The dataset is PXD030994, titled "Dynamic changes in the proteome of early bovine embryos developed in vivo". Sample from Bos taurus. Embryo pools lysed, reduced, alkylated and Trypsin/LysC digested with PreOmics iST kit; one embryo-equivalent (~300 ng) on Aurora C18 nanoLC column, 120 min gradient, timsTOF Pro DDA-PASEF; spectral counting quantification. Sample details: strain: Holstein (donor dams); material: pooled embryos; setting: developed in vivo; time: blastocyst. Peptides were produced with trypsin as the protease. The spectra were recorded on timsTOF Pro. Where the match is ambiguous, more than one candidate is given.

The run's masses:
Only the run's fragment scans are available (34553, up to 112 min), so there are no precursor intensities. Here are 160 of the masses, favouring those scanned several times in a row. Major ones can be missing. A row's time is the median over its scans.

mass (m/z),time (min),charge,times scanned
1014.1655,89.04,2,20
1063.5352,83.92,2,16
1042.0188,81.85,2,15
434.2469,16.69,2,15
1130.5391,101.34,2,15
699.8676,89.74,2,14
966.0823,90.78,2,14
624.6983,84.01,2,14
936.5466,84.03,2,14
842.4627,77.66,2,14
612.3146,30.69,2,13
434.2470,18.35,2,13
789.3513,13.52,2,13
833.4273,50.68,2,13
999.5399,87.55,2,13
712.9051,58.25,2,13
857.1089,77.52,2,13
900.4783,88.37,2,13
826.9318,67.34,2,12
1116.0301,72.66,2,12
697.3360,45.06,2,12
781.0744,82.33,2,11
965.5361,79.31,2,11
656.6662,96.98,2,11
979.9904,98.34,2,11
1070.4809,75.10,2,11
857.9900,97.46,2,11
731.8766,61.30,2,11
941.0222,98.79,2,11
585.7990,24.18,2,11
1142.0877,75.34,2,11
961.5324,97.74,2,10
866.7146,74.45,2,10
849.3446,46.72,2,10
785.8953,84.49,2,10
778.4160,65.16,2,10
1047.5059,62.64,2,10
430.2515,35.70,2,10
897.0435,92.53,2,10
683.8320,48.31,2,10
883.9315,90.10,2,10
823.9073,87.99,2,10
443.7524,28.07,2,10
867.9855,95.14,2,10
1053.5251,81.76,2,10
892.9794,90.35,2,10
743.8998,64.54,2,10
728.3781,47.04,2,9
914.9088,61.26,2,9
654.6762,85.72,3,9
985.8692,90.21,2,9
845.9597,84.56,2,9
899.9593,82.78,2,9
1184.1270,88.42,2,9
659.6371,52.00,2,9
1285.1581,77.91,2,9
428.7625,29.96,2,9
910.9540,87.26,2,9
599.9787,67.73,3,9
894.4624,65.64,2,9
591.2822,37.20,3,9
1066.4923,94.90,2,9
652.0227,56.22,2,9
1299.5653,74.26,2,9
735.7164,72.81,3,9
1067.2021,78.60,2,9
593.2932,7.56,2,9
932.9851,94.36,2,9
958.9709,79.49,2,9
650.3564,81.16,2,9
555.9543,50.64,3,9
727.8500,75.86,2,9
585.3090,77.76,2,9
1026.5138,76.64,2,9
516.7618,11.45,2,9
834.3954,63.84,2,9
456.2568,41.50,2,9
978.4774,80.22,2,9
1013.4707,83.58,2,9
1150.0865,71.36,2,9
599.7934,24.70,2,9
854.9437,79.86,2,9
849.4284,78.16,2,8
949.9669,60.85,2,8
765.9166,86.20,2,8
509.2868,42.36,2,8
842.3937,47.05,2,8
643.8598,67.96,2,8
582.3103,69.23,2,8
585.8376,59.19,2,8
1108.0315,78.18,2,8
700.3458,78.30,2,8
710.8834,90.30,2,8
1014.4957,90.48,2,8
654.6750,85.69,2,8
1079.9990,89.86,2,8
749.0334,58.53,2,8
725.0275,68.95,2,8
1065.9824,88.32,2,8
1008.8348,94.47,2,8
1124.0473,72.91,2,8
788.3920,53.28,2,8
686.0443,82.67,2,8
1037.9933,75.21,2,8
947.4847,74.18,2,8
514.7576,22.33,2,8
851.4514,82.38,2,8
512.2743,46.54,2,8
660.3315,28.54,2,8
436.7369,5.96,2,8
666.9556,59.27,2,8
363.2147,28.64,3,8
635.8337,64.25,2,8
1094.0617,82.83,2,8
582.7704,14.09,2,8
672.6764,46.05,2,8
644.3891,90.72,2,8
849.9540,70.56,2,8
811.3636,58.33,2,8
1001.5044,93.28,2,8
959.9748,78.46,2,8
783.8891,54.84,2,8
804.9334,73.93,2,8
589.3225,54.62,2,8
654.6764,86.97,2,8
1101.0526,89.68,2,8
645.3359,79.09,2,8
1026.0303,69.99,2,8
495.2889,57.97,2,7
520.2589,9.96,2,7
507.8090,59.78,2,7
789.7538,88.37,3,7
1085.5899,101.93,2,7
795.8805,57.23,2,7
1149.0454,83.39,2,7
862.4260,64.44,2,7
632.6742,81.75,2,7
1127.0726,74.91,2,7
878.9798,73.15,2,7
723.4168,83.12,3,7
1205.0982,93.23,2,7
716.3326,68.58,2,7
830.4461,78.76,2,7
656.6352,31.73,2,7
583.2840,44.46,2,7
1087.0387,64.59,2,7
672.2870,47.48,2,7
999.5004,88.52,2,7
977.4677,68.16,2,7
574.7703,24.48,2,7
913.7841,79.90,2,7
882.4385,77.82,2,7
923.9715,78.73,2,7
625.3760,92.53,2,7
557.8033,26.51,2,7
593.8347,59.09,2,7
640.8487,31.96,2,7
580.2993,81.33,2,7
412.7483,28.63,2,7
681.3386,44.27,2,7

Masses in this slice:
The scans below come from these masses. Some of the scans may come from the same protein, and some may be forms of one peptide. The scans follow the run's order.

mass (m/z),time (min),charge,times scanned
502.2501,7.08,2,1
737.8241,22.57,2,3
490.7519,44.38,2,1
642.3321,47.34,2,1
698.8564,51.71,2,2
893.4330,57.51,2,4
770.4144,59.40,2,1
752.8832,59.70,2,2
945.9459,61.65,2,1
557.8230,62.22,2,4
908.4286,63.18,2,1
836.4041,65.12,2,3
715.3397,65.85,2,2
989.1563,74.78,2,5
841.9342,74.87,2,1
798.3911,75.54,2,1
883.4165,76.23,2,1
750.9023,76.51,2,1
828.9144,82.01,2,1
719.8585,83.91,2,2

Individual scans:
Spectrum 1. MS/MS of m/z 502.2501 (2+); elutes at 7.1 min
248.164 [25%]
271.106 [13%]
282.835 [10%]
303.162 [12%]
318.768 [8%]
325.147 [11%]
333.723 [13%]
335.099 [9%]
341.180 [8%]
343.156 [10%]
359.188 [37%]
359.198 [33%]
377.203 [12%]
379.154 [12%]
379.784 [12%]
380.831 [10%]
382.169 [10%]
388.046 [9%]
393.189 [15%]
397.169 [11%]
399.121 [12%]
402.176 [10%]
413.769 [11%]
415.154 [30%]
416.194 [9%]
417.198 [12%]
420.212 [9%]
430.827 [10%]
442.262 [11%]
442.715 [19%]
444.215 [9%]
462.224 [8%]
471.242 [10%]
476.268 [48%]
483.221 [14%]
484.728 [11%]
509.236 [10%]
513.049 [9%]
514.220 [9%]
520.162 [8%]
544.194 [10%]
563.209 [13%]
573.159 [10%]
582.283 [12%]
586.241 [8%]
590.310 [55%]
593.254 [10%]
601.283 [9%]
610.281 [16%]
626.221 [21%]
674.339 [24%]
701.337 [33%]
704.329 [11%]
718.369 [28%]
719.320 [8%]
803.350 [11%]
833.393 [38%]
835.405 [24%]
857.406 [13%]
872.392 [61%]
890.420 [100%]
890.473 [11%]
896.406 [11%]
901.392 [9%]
Peak assignments:
890.420: y8
872.392: y8-H2O
590.310: y5
476.268: y4
833.393: y7
359.188: y3-H2O
701.337: y6-NH3
415.154: internal GDQN
718.369: y6
248.164: y2
610.281: b6-NH3
857.406: b8
377.203: y3
417.198: y7(2+)
397.169: b4-NH3
ID: LGDQNVETK [secure, 99%]

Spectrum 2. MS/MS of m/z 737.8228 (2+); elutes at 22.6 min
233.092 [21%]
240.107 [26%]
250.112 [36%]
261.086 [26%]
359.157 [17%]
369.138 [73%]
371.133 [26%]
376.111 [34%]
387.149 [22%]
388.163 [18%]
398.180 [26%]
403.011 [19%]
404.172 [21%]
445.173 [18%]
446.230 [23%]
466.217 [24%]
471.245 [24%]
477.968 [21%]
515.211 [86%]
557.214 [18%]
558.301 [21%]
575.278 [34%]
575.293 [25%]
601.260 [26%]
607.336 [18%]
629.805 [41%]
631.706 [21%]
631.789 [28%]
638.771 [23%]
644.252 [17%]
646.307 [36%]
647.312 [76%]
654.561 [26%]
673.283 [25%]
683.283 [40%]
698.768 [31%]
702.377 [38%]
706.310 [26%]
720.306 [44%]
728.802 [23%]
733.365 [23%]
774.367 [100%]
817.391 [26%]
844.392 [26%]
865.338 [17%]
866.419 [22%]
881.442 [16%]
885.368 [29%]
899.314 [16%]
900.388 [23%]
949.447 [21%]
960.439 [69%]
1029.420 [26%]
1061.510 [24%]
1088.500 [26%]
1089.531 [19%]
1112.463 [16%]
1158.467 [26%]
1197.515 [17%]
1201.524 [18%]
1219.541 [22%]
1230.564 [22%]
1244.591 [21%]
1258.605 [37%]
Peak assignments:
774.367: y7
515.211: b4
369.138: b3-H2O
960.439: y8
683.283: b5-H2O
646.307: y6
575.278: y5
1088.500: y9
1158.467: b9
1029.420: b8
446.230: y4
900.388: b7
387.149: b3
359.157: a3
ID: EQEQWQAEEAAR [secure, 99%]

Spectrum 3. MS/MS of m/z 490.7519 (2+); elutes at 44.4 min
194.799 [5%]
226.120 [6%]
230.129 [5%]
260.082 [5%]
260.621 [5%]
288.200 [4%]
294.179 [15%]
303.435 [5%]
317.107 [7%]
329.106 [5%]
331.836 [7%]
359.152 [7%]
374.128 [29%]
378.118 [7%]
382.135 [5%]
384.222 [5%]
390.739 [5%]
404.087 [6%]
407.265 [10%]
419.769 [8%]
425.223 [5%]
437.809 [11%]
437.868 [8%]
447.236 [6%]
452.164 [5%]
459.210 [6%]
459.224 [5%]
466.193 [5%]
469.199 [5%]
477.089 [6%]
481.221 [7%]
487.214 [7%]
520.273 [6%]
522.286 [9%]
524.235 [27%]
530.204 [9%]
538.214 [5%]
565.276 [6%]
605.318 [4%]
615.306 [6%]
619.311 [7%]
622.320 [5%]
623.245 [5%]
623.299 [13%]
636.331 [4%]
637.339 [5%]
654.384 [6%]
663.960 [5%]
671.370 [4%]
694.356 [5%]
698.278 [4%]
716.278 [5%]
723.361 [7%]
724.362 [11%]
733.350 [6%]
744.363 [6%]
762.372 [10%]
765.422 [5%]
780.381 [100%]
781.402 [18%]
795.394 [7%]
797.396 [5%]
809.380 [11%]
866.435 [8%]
Peak assignments:
780.381: y7
374.128: internal GSND
294.179: y2
407.265: y3
762.372: y7-H2O
522.286: y4
317.107: internal SND
723.361: y6
619.311: y5-NH3
447.236: y8(2+)
636.331: y5
ID: SLGSNDLKF [secure, 99%]

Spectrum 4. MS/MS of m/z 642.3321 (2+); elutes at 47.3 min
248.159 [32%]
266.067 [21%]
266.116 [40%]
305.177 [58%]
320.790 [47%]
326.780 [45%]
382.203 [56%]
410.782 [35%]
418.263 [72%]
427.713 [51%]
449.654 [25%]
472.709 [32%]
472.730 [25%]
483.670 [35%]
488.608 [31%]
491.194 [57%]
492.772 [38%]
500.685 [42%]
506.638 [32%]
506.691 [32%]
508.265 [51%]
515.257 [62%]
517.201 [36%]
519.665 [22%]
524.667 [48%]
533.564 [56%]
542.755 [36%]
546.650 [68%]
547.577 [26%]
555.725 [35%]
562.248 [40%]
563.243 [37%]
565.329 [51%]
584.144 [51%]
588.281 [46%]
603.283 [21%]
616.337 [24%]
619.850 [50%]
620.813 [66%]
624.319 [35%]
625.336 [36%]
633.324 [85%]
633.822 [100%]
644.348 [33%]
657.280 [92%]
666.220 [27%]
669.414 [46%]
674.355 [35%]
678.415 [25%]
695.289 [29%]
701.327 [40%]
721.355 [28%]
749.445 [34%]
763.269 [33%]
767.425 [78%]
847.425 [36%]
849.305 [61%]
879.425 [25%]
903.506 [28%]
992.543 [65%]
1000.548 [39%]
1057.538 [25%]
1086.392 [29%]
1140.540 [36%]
Peak assignments:
633.822: p-NH3(2+)
633.324: p-H2O(2+)
418.263: y4
992.543: y9
305.177: y3
565.329: y5
701.327: b6-H2O
517.201: b4-H2O
749.445: y7
248.159: y2
678.415: y6
ID: QYENAIFIGTK [secure, 99%]

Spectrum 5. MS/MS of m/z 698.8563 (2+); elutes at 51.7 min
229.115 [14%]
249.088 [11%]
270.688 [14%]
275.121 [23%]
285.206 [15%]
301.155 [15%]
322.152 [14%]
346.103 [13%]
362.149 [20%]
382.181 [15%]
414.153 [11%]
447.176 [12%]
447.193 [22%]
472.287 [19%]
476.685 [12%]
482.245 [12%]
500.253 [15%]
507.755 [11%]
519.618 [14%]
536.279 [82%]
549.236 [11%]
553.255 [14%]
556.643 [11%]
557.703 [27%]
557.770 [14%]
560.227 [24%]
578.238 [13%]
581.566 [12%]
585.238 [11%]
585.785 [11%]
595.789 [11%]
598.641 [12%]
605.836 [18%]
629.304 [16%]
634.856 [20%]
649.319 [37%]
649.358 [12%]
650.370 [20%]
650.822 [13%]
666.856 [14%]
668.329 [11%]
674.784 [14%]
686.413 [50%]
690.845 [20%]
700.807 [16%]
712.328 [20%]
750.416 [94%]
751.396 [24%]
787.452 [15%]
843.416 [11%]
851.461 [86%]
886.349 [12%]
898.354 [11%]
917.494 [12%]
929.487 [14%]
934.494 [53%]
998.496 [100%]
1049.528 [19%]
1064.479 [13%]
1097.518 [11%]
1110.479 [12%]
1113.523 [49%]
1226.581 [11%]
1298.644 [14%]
Peak assignments:
998.496: y8
750.416: y6
851.461: y7
536.279: y4
934.494: y8-CH4SO
686.413: y6-CH4SO
1113.523: y9
649.319: y11(2+)
1049.528: y9-CH4SO
472.287: y4-CH4SO
322.152: y2
666.856: p-CH4SO(2+)
649.358: y5
843.416: b8-H2O
ID: VALDM(+15.99)TTLTIM(+15.99)R [secure, 99%]

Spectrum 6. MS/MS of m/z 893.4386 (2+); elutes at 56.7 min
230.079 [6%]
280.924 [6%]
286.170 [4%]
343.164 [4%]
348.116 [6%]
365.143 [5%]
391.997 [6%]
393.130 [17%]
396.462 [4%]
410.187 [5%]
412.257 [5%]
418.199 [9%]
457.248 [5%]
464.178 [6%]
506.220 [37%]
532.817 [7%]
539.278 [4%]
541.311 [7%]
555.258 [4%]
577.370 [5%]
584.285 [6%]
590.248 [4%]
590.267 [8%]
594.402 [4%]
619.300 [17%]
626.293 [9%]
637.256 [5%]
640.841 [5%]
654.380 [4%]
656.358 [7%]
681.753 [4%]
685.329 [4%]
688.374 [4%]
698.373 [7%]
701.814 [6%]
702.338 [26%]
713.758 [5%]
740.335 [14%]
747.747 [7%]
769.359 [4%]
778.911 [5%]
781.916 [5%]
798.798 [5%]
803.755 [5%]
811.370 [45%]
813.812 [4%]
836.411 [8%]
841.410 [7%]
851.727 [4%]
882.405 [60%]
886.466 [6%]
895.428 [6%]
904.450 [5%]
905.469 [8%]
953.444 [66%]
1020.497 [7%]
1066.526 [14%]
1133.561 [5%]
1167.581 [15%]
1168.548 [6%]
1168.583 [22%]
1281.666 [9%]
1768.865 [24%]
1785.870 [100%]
Peak assignments:
1785.870: p
953.444: y9
882.405: y8
811.370: y7
506.220: b4
702.338: b6-H2O
619.300: b5
1167.581: y11
740.335: y6
1066.526: y10
418.199: y3
626.293: y5
836.411: y15(2+)
886.466: b8-H2O
230.079: b2
584.285: y11(2+)
640.841: y12(2+)
365.143: a3
778.911: y14(2+)
555.258: y4
688.374: y13-H2O(2+)
ID: NDYLLTLAAANAHQDR [secure, 99%]

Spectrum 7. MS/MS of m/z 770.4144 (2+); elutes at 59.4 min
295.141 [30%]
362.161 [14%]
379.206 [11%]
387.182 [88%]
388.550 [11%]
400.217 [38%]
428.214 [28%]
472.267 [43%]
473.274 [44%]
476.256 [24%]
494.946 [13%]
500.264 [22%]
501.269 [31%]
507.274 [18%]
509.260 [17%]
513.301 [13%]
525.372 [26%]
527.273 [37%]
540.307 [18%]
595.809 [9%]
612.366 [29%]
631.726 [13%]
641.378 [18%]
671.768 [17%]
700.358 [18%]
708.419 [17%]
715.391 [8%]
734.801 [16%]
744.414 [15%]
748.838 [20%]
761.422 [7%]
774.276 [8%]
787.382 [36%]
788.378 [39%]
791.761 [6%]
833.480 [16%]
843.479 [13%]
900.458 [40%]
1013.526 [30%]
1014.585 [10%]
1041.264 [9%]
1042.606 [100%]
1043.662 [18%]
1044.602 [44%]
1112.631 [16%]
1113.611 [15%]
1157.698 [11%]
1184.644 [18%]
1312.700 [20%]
Peak assignments:
900.458: y8
400.217: a5
527.273: b6
787.382: y7
428.214: b5
476.256: y4
1312.700: y12
700.358: y6
507.274: y9(2+)
509.260: b6-H2O
1112.631: y10
379.206: y3
761.422: p-H2O(2+)
ID: AGVEAVLLSSHPGFR [secure, 99%]

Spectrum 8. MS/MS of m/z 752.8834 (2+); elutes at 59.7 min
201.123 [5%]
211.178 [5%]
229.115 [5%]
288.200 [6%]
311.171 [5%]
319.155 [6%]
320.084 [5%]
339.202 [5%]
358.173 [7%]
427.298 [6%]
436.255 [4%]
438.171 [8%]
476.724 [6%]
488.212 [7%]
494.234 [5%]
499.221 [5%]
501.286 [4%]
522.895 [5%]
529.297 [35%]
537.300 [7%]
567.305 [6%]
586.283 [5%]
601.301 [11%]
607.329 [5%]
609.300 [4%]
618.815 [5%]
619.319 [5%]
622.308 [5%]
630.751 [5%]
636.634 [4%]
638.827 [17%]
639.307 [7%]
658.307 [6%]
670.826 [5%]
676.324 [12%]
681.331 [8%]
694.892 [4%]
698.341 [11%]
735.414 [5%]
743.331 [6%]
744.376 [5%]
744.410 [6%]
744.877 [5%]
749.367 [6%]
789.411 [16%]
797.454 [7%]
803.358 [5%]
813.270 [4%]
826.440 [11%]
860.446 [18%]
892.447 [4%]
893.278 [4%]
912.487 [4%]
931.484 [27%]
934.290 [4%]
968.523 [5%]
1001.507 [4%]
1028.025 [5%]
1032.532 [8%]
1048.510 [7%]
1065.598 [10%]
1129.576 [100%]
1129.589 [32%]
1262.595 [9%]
Peak assignments:
529.297: y5
1129.589: y11
931.484: y9
860.446: y8
638.827: y12(2+)
789.411: y7
676.324: y6
601.301: internal PTAALM(+15.99)
698.341: b7-H2O
1032.532: y10
358.173: b3-H2O
201.123: a2
744.877: p-NH3(2+) isotope
229.115: b2
744.376: p-NH3(2+)
ID: EVFPTAALM(+15.99)PGVEK [secure, 99%]

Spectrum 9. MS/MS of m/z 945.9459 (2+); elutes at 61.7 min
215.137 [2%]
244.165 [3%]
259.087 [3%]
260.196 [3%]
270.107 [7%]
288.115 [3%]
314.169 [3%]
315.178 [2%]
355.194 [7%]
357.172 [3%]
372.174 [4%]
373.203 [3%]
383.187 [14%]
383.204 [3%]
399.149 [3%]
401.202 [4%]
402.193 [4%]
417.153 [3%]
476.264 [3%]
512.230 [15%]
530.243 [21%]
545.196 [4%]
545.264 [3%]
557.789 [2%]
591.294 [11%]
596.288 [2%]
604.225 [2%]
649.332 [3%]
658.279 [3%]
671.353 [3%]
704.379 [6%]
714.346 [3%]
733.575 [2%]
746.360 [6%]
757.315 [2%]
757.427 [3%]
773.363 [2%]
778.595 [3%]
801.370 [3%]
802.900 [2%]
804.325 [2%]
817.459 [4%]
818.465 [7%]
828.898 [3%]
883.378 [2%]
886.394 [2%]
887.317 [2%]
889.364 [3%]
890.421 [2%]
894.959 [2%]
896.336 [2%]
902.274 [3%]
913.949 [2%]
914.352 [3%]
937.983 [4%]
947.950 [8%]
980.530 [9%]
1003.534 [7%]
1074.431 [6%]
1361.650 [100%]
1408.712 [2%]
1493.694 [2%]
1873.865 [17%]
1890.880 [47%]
Peak assignments:
1361.650: y12
1890.880: p
530.243: b5
512.230: b5-H2O
383.187: b4-H2O
591.294: y5
270.107: b3-H2O
1003.534: y9
704.379: y6
1074.431: b10
401.202: b4
817.459: y7
545.196: internal PM(+15.99)NGE
314.169: internal ALE
260.196: y2
373.203: a4
476.264: y4
658.279: internal PM(+15.99)NGEI
828.898: y15-H2O(2+)
288.115: b3
913.949: p-CH4SO(2+)
215.137: internal TL
ID: ESALEPM(+15.99)NGEIIDDTLK [secure, 99%]

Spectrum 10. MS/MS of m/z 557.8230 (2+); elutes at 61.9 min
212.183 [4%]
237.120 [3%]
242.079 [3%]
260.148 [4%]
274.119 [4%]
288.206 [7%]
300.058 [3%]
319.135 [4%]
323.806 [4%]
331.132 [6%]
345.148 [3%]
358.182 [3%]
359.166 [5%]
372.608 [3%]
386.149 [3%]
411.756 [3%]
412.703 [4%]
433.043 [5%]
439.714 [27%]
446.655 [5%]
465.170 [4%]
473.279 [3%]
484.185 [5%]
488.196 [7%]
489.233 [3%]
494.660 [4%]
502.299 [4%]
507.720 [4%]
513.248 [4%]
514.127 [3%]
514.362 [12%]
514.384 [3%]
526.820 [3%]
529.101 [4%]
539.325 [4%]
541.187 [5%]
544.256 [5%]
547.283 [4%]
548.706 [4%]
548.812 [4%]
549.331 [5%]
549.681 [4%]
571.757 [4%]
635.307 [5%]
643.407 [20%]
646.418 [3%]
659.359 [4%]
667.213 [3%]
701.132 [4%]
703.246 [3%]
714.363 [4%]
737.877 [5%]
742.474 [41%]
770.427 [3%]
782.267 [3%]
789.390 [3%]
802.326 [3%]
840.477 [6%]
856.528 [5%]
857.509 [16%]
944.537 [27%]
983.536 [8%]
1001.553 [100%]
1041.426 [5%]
Peak assignments:
1001.553: y9
742.474: y6
944.537: y8
643.407: y5
857.509: y7
514.362: y4
983.536: y9-H2O
288.206: y2
840.477: y7-NH3
714.363: b7
548.812: p-H2O(2+)
ID: IGSDVELILR [secure, 99%]

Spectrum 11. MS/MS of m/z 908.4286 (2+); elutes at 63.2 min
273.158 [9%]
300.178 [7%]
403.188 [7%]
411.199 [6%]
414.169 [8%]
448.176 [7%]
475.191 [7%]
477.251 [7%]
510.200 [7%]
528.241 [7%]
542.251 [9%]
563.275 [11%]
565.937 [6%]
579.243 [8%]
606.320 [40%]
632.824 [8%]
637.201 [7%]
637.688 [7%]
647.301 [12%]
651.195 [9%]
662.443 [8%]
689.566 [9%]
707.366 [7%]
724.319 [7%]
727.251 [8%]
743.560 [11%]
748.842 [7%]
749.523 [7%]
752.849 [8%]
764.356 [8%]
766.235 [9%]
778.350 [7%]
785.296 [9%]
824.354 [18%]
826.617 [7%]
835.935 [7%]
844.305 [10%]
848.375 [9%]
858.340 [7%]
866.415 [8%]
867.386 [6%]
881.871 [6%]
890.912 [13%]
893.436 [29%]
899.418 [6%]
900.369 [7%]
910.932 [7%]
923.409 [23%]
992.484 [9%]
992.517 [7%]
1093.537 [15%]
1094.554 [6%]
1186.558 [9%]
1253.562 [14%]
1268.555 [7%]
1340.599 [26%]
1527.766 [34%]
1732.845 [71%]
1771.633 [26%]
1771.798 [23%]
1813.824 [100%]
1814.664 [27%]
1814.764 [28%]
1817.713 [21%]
Peak assignments:
606.320: y6
893.436: y9
1340.599: y13
923.409: b9
824.354: b8
1093.537: y11
1253.562: y12
563.275: b6
992.517: y10
707.366: y7
899.418: p-H2O(2+)
ID: GFSAISC(+57.02)TVEGTPASFGK [probable, 90%]

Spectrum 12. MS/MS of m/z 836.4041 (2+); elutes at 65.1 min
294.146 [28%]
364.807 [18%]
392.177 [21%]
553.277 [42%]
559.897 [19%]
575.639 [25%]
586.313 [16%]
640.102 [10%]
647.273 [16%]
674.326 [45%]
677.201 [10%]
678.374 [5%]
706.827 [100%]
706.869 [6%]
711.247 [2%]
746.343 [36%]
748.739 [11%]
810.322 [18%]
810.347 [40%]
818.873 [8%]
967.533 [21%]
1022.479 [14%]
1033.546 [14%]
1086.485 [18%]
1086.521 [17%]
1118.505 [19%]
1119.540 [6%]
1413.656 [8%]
Peak assignments:
810.347: y6
746.343: y6-CH4SO
294.146: y2
1086.485: y8
586.313: b5
647.273: y5
ID: FIPDIYIYTDHM(+15.99)K [probable, 90%]

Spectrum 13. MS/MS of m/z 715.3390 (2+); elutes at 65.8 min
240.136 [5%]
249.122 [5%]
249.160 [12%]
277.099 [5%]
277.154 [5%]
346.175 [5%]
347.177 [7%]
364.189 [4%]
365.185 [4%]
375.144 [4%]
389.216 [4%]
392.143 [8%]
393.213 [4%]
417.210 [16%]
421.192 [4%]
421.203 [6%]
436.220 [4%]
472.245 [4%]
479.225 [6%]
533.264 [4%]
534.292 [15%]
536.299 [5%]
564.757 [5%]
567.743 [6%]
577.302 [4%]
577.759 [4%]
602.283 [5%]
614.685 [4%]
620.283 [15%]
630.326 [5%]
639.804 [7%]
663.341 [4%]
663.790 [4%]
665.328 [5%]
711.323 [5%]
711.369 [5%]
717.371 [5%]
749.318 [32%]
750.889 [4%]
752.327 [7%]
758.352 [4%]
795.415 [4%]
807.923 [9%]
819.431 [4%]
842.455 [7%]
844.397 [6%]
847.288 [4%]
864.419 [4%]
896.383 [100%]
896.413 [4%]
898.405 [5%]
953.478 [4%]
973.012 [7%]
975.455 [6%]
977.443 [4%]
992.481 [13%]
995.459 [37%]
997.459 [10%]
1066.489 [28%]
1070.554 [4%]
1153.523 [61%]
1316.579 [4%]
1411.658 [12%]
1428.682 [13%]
Peak assignments:
896.383: y7
1153.523: y10
995.459: y8
749.318: y6
1066.489: y9
417.210: b4-H2O
534.292: b5
620.283: y5
249.160: a2
392.143: internal FED
421.203: internal YSAV
602.283: y5-H2O
346.175: b3-H2O
277.154: b2
364.189: b3
375.144: y3-NH3
977.443: y8-H2O
1316.579: y11
663.341: b6-H2O
ID: LYSAVFEDIC(+57.02)GR [secure, 99%]

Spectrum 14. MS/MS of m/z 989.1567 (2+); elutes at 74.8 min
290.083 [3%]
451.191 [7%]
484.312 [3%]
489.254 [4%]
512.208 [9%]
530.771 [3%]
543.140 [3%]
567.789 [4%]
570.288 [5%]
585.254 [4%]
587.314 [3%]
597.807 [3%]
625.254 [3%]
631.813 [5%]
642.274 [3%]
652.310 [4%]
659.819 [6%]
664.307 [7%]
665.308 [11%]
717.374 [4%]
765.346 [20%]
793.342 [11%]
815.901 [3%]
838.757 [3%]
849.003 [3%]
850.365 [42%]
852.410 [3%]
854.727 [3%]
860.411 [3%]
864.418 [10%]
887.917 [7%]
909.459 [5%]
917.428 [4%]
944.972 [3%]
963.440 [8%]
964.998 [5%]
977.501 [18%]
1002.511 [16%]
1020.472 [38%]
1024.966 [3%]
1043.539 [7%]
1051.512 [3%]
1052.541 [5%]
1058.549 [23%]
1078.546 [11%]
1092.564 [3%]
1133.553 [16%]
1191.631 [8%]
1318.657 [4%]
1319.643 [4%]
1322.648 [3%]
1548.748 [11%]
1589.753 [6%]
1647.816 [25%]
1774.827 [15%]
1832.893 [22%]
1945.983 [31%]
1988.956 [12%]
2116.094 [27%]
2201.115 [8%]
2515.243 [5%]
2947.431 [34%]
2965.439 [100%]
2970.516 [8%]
Peak assignments: none
ID: unknown

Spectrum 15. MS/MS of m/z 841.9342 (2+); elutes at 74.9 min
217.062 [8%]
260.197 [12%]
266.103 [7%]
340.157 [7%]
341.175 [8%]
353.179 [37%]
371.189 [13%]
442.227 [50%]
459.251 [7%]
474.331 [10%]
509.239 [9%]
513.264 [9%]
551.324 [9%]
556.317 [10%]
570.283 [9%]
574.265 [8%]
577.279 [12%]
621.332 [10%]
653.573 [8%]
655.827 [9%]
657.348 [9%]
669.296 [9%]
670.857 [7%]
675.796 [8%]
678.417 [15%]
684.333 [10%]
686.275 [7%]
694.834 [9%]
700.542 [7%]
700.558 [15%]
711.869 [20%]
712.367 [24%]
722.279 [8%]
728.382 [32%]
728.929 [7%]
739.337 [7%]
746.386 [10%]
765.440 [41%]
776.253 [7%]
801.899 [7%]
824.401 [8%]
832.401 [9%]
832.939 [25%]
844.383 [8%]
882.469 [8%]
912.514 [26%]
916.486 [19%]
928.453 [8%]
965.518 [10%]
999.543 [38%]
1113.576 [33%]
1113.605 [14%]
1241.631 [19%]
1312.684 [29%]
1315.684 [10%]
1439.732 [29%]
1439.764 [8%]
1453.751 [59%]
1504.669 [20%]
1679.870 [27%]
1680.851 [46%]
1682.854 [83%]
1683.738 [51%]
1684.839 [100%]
Peak assignments:
442.227: b4
765.440: y7
999.543: y9
353.179: b3-H2O
1312.684: y12
912.514: y8
832.939: p-H2O(2+)
712.367: y13-NH3(2+)
711.869: y13-H2O(2+)
1241.631: y11
678.417: y6
1113.605: y10
371.189: b3
260.197: y2
684.333: b6
474.331: y4
621.332: y11(2+)
570.283: b5
ID: EIQAQNSFSGFTLLK [secure, 99%]

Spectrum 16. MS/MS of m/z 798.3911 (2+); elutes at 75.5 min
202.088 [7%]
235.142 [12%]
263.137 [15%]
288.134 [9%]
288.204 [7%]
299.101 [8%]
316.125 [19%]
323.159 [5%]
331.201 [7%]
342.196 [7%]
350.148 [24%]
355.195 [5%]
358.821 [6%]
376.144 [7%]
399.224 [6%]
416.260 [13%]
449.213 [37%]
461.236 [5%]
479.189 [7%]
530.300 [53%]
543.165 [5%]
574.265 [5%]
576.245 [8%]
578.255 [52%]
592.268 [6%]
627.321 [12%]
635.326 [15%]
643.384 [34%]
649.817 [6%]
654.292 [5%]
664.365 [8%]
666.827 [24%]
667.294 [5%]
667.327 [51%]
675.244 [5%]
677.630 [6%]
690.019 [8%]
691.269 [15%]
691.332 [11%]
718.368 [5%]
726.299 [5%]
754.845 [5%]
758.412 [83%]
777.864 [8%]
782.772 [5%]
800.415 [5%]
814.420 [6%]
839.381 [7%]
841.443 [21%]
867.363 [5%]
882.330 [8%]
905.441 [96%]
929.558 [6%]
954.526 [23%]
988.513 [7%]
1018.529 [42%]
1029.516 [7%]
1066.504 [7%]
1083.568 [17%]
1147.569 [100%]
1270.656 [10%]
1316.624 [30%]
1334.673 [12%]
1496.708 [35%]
Peak assignments:
1147.569: y9
905.441: y7
758.412: y6
530.300: y4
578.255: b4
667.327: y10(2+)
1018.529: y8
449.213: b3
1496.708: y11
643.384: y5
1316.624: y10-NH3
350.148: internal YW
954.526: y8-CH4SO
841.443: y7-CH4SO
316.125: internal WE
1083.568: y9-CH4SO
635.326: y10-CH4SO(2+)
263.137: b2
416.260: y3
235.142: a2
691.332: b5
288.134: internal WE-CO
576.245: internal WELM(+15.99)
479.189: internal YWE
288.204: y2
592.268: internal YWEL
ID: VYWELM(+15.99)DLNQIR [secure, 99%]

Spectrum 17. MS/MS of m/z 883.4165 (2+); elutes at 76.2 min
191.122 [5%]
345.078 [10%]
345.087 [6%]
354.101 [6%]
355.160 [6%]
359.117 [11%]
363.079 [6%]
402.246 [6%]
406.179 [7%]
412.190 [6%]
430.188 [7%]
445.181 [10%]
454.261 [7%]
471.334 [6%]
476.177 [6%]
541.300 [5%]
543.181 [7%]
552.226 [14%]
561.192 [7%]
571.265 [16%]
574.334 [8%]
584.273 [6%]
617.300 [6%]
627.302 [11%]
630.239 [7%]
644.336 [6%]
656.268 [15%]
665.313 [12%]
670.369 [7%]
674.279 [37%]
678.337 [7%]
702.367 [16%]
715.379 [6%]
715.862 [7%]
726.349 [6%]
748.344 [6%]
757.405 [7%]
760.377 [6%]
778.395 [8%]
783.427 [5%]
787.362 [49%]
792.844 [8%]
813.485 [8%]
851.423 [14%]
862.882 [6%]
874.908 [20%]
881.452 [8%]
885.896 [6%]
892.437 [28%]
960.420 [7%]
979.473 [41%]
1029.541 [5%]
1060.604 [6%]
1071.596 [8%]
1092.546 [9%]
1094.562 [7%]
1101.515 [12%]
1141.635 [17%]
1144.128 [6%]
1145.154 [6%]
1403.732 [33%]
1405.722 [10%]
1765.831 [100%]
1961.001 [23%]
Peak assignments:
1765.831: p
787.362: b7
979.473: y8
674.279: b6
1403.732: y12
892.437: y7
874.908: p-NH3(2+)
1141.635: y10-CH4SO
702.367: y12(2+)
656.268: b6-H2O
552.226: y4
665.313: y5
1101.515: b10
1092.546: y9
778.395: y6
561.192: b5
543.181: b5-H2O
670.369: y12-CH4SO(2+)
345.087: b3-H2O
760.377: y6-H2O
ID: C(+57.02)SDPTLLSNLLEEM(+15.99)K [secure, 99%]

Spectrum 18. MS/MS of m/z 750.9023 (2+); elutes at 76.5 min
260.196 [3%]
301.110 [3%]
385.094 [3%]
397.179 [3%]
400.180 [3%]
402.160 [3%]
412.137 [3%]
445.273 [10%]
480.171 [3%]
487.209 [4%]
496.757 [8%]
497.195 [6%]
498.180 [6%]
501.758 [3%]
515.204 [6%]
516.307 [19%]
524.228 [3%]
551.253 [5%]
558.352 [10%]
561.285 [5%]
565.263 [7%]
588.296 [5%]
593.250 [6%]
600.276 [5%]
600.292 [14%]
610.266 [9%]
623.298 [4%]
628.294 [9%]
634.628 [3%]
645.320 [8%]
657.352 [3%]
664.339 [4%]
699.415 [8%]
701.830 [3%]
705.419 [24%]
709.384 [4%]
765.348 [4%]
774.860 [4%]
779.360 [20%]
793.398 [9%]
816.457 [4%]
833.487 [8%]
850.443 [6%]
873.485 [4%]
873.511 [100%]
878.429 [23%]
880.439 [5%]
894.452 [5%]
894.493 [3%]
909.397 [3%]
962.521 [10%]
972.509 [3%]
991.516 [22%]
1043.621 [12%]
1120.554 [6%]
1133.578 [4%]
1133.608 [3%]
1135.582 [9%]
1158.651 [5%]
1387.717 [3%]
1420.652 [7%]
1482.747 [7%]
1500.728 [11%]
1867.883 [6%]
Peak assignments:
873.511: y8
516.307: y5
1043.621: y10
628.294: b6
497.195: b5-H2O
515.204: b5
498.180: b5-NH3
1158.651: y11
487.209: a5
400.180: internal NDGL
1387.717: y13
260.196: y2
ID: LDNDGLPFIGAQLK [secure, 98%]

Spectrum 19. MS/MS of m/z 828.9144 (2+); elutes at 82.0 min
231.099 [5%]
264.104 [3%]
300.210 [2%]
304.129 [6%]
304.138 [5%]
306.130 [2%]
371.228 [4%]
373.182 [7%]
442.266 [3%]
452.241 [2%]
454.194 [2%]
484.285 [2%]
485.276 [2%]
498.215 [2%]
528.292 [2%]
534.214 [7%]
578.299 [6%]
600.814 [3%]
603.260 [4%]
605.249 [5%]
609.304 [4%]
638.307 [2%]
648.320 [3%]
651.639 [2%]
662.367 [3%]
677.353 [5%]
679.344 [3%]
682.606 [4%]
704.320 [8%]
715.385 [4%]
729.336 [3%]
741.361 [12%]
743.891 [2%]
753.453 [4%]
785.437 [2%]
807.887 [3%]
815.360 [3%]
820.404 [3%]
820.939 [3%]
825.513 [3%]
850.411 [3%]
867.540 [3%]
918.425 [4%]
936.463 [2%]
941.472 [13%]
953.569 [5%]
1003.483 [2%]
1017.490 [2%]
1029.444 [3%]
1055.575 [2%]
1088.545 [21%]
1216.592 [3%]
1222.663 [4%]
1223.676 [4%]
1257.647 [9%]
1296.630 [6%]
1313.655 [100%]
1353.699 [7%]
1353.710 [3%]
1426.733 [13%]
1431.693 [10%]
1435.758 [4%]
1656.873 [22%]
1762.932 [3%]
Peak assignments:
1313.655: y10
1088.545: y8
941.472: y7
1426.733: y11
741.361: y5
373.182: internal PQF
1296.630: y10-NH3
578.299: y4
231.099: b2
648.320: y10-H2O(2+)
1216.592: y9
820.404: p-NH3(2+)
ID: TELPQFISYFQQR [secure, 99%]

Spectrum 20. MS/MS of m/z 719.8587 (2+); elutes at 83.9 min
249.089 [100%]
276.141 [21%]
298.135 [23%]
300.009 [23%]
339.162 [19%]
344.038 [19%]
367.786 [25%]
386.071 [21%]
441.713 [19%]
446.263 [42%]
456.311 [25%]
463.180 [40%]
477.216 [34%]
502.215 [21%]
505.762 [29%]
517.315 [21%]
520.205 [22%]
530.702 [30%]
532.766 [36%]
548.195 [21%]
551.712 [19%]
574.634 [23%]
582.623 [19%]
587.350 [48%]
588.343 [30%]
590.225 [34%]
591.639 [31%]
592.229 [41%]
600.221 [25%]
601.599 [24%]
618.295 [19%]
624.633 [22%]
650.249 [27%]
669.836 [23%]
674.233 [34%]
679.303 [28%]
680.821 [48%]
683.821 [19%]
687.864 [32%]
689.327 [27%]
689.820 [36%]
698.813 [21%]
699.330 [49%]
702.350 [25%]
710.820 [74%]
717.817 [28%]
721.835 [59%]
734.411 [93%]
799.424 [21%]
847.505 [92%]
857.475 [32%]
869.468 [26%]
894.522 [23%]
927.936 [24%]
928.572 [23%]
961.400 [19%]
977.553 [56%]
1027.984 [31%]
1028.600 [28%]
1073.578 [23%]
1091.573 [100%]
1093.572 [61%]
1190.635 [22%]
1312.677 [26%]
Peak assignments:
1091.573: y9
249.089: b2
734.411: y6
847.505: y7
587.350: y5
592.229: b5
463.180: b4
687.864: p-CH4SO(2+)
1073.578: y9-H2O
1190.635: y10
ID: TM(+15.99)VDELFAEIVR [secure, 99%]

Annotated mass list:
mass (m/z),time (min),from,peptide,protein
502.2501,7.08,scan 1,LGDQNVETK,MAIP1
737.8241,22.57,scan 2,EQEQWQAEEAAR,MRPS26
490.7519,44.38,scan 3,SLGSNDLKF,HIBCH
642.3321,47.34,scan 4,QYENAIFIGTK,MRPS30
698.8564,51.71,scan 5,VALDM(+15.99)TTLTIM(+15.99)R,PSMC6
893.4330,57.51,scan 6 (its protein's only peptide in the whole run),NDYLLTLAAANAHQDR,FCHSD2 (rests on one peptide)
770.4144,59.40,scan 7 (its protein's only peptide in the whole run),AGVEAVLLSSHPGFR,GDPGP1 (rests on one peptide)
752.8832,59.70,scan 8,EVFPTAALM(+15.99)PGVEK,PUDP
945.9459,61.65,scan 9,ESALEPM(+15.99)NGEIIDDTLK,FAM169A
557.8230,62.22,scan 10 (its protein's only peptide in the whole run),IGSDVELILR,LYRM7 (rests on one peptide)
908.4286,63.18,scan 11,GFSAISC(+57.02)TVEGTPASFGK,MVB12A
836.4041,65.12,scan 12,FIPDIYIYTDHM(+15.99)K,RCL1
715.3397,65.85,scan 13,LYSAVFEDIC(+57.02)GR,PUDP
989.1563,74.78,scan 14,unknown,-
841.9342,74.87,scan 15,EIQAQNSFSGFTLLK,NAGK
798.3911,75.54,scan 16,VYWELM(+15.99)DLNQIR,ITFG1
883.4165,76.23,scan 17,C(+57.02)SDPTLLSNLLEEM(+15.99)K,AP3D1
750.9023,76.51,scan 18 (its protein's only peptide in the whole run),LDNDGLPFIGAQLK,POLR1B (rests on one peptide)
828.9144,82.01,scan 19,TELPQFISYFQQR,TTLL12
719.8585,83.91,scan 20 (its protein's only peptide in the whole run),TM(+15.99)VDELFAEIVR,RAP2A (rests on one peptide)

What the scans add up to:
- Scans 8 and 13: 2 peptides of Pseudouridine 5'-phosphatase (PUDP, A0AAA9S7Z9). These scans cover residues 28-39 and 87-100 of its 315 residues.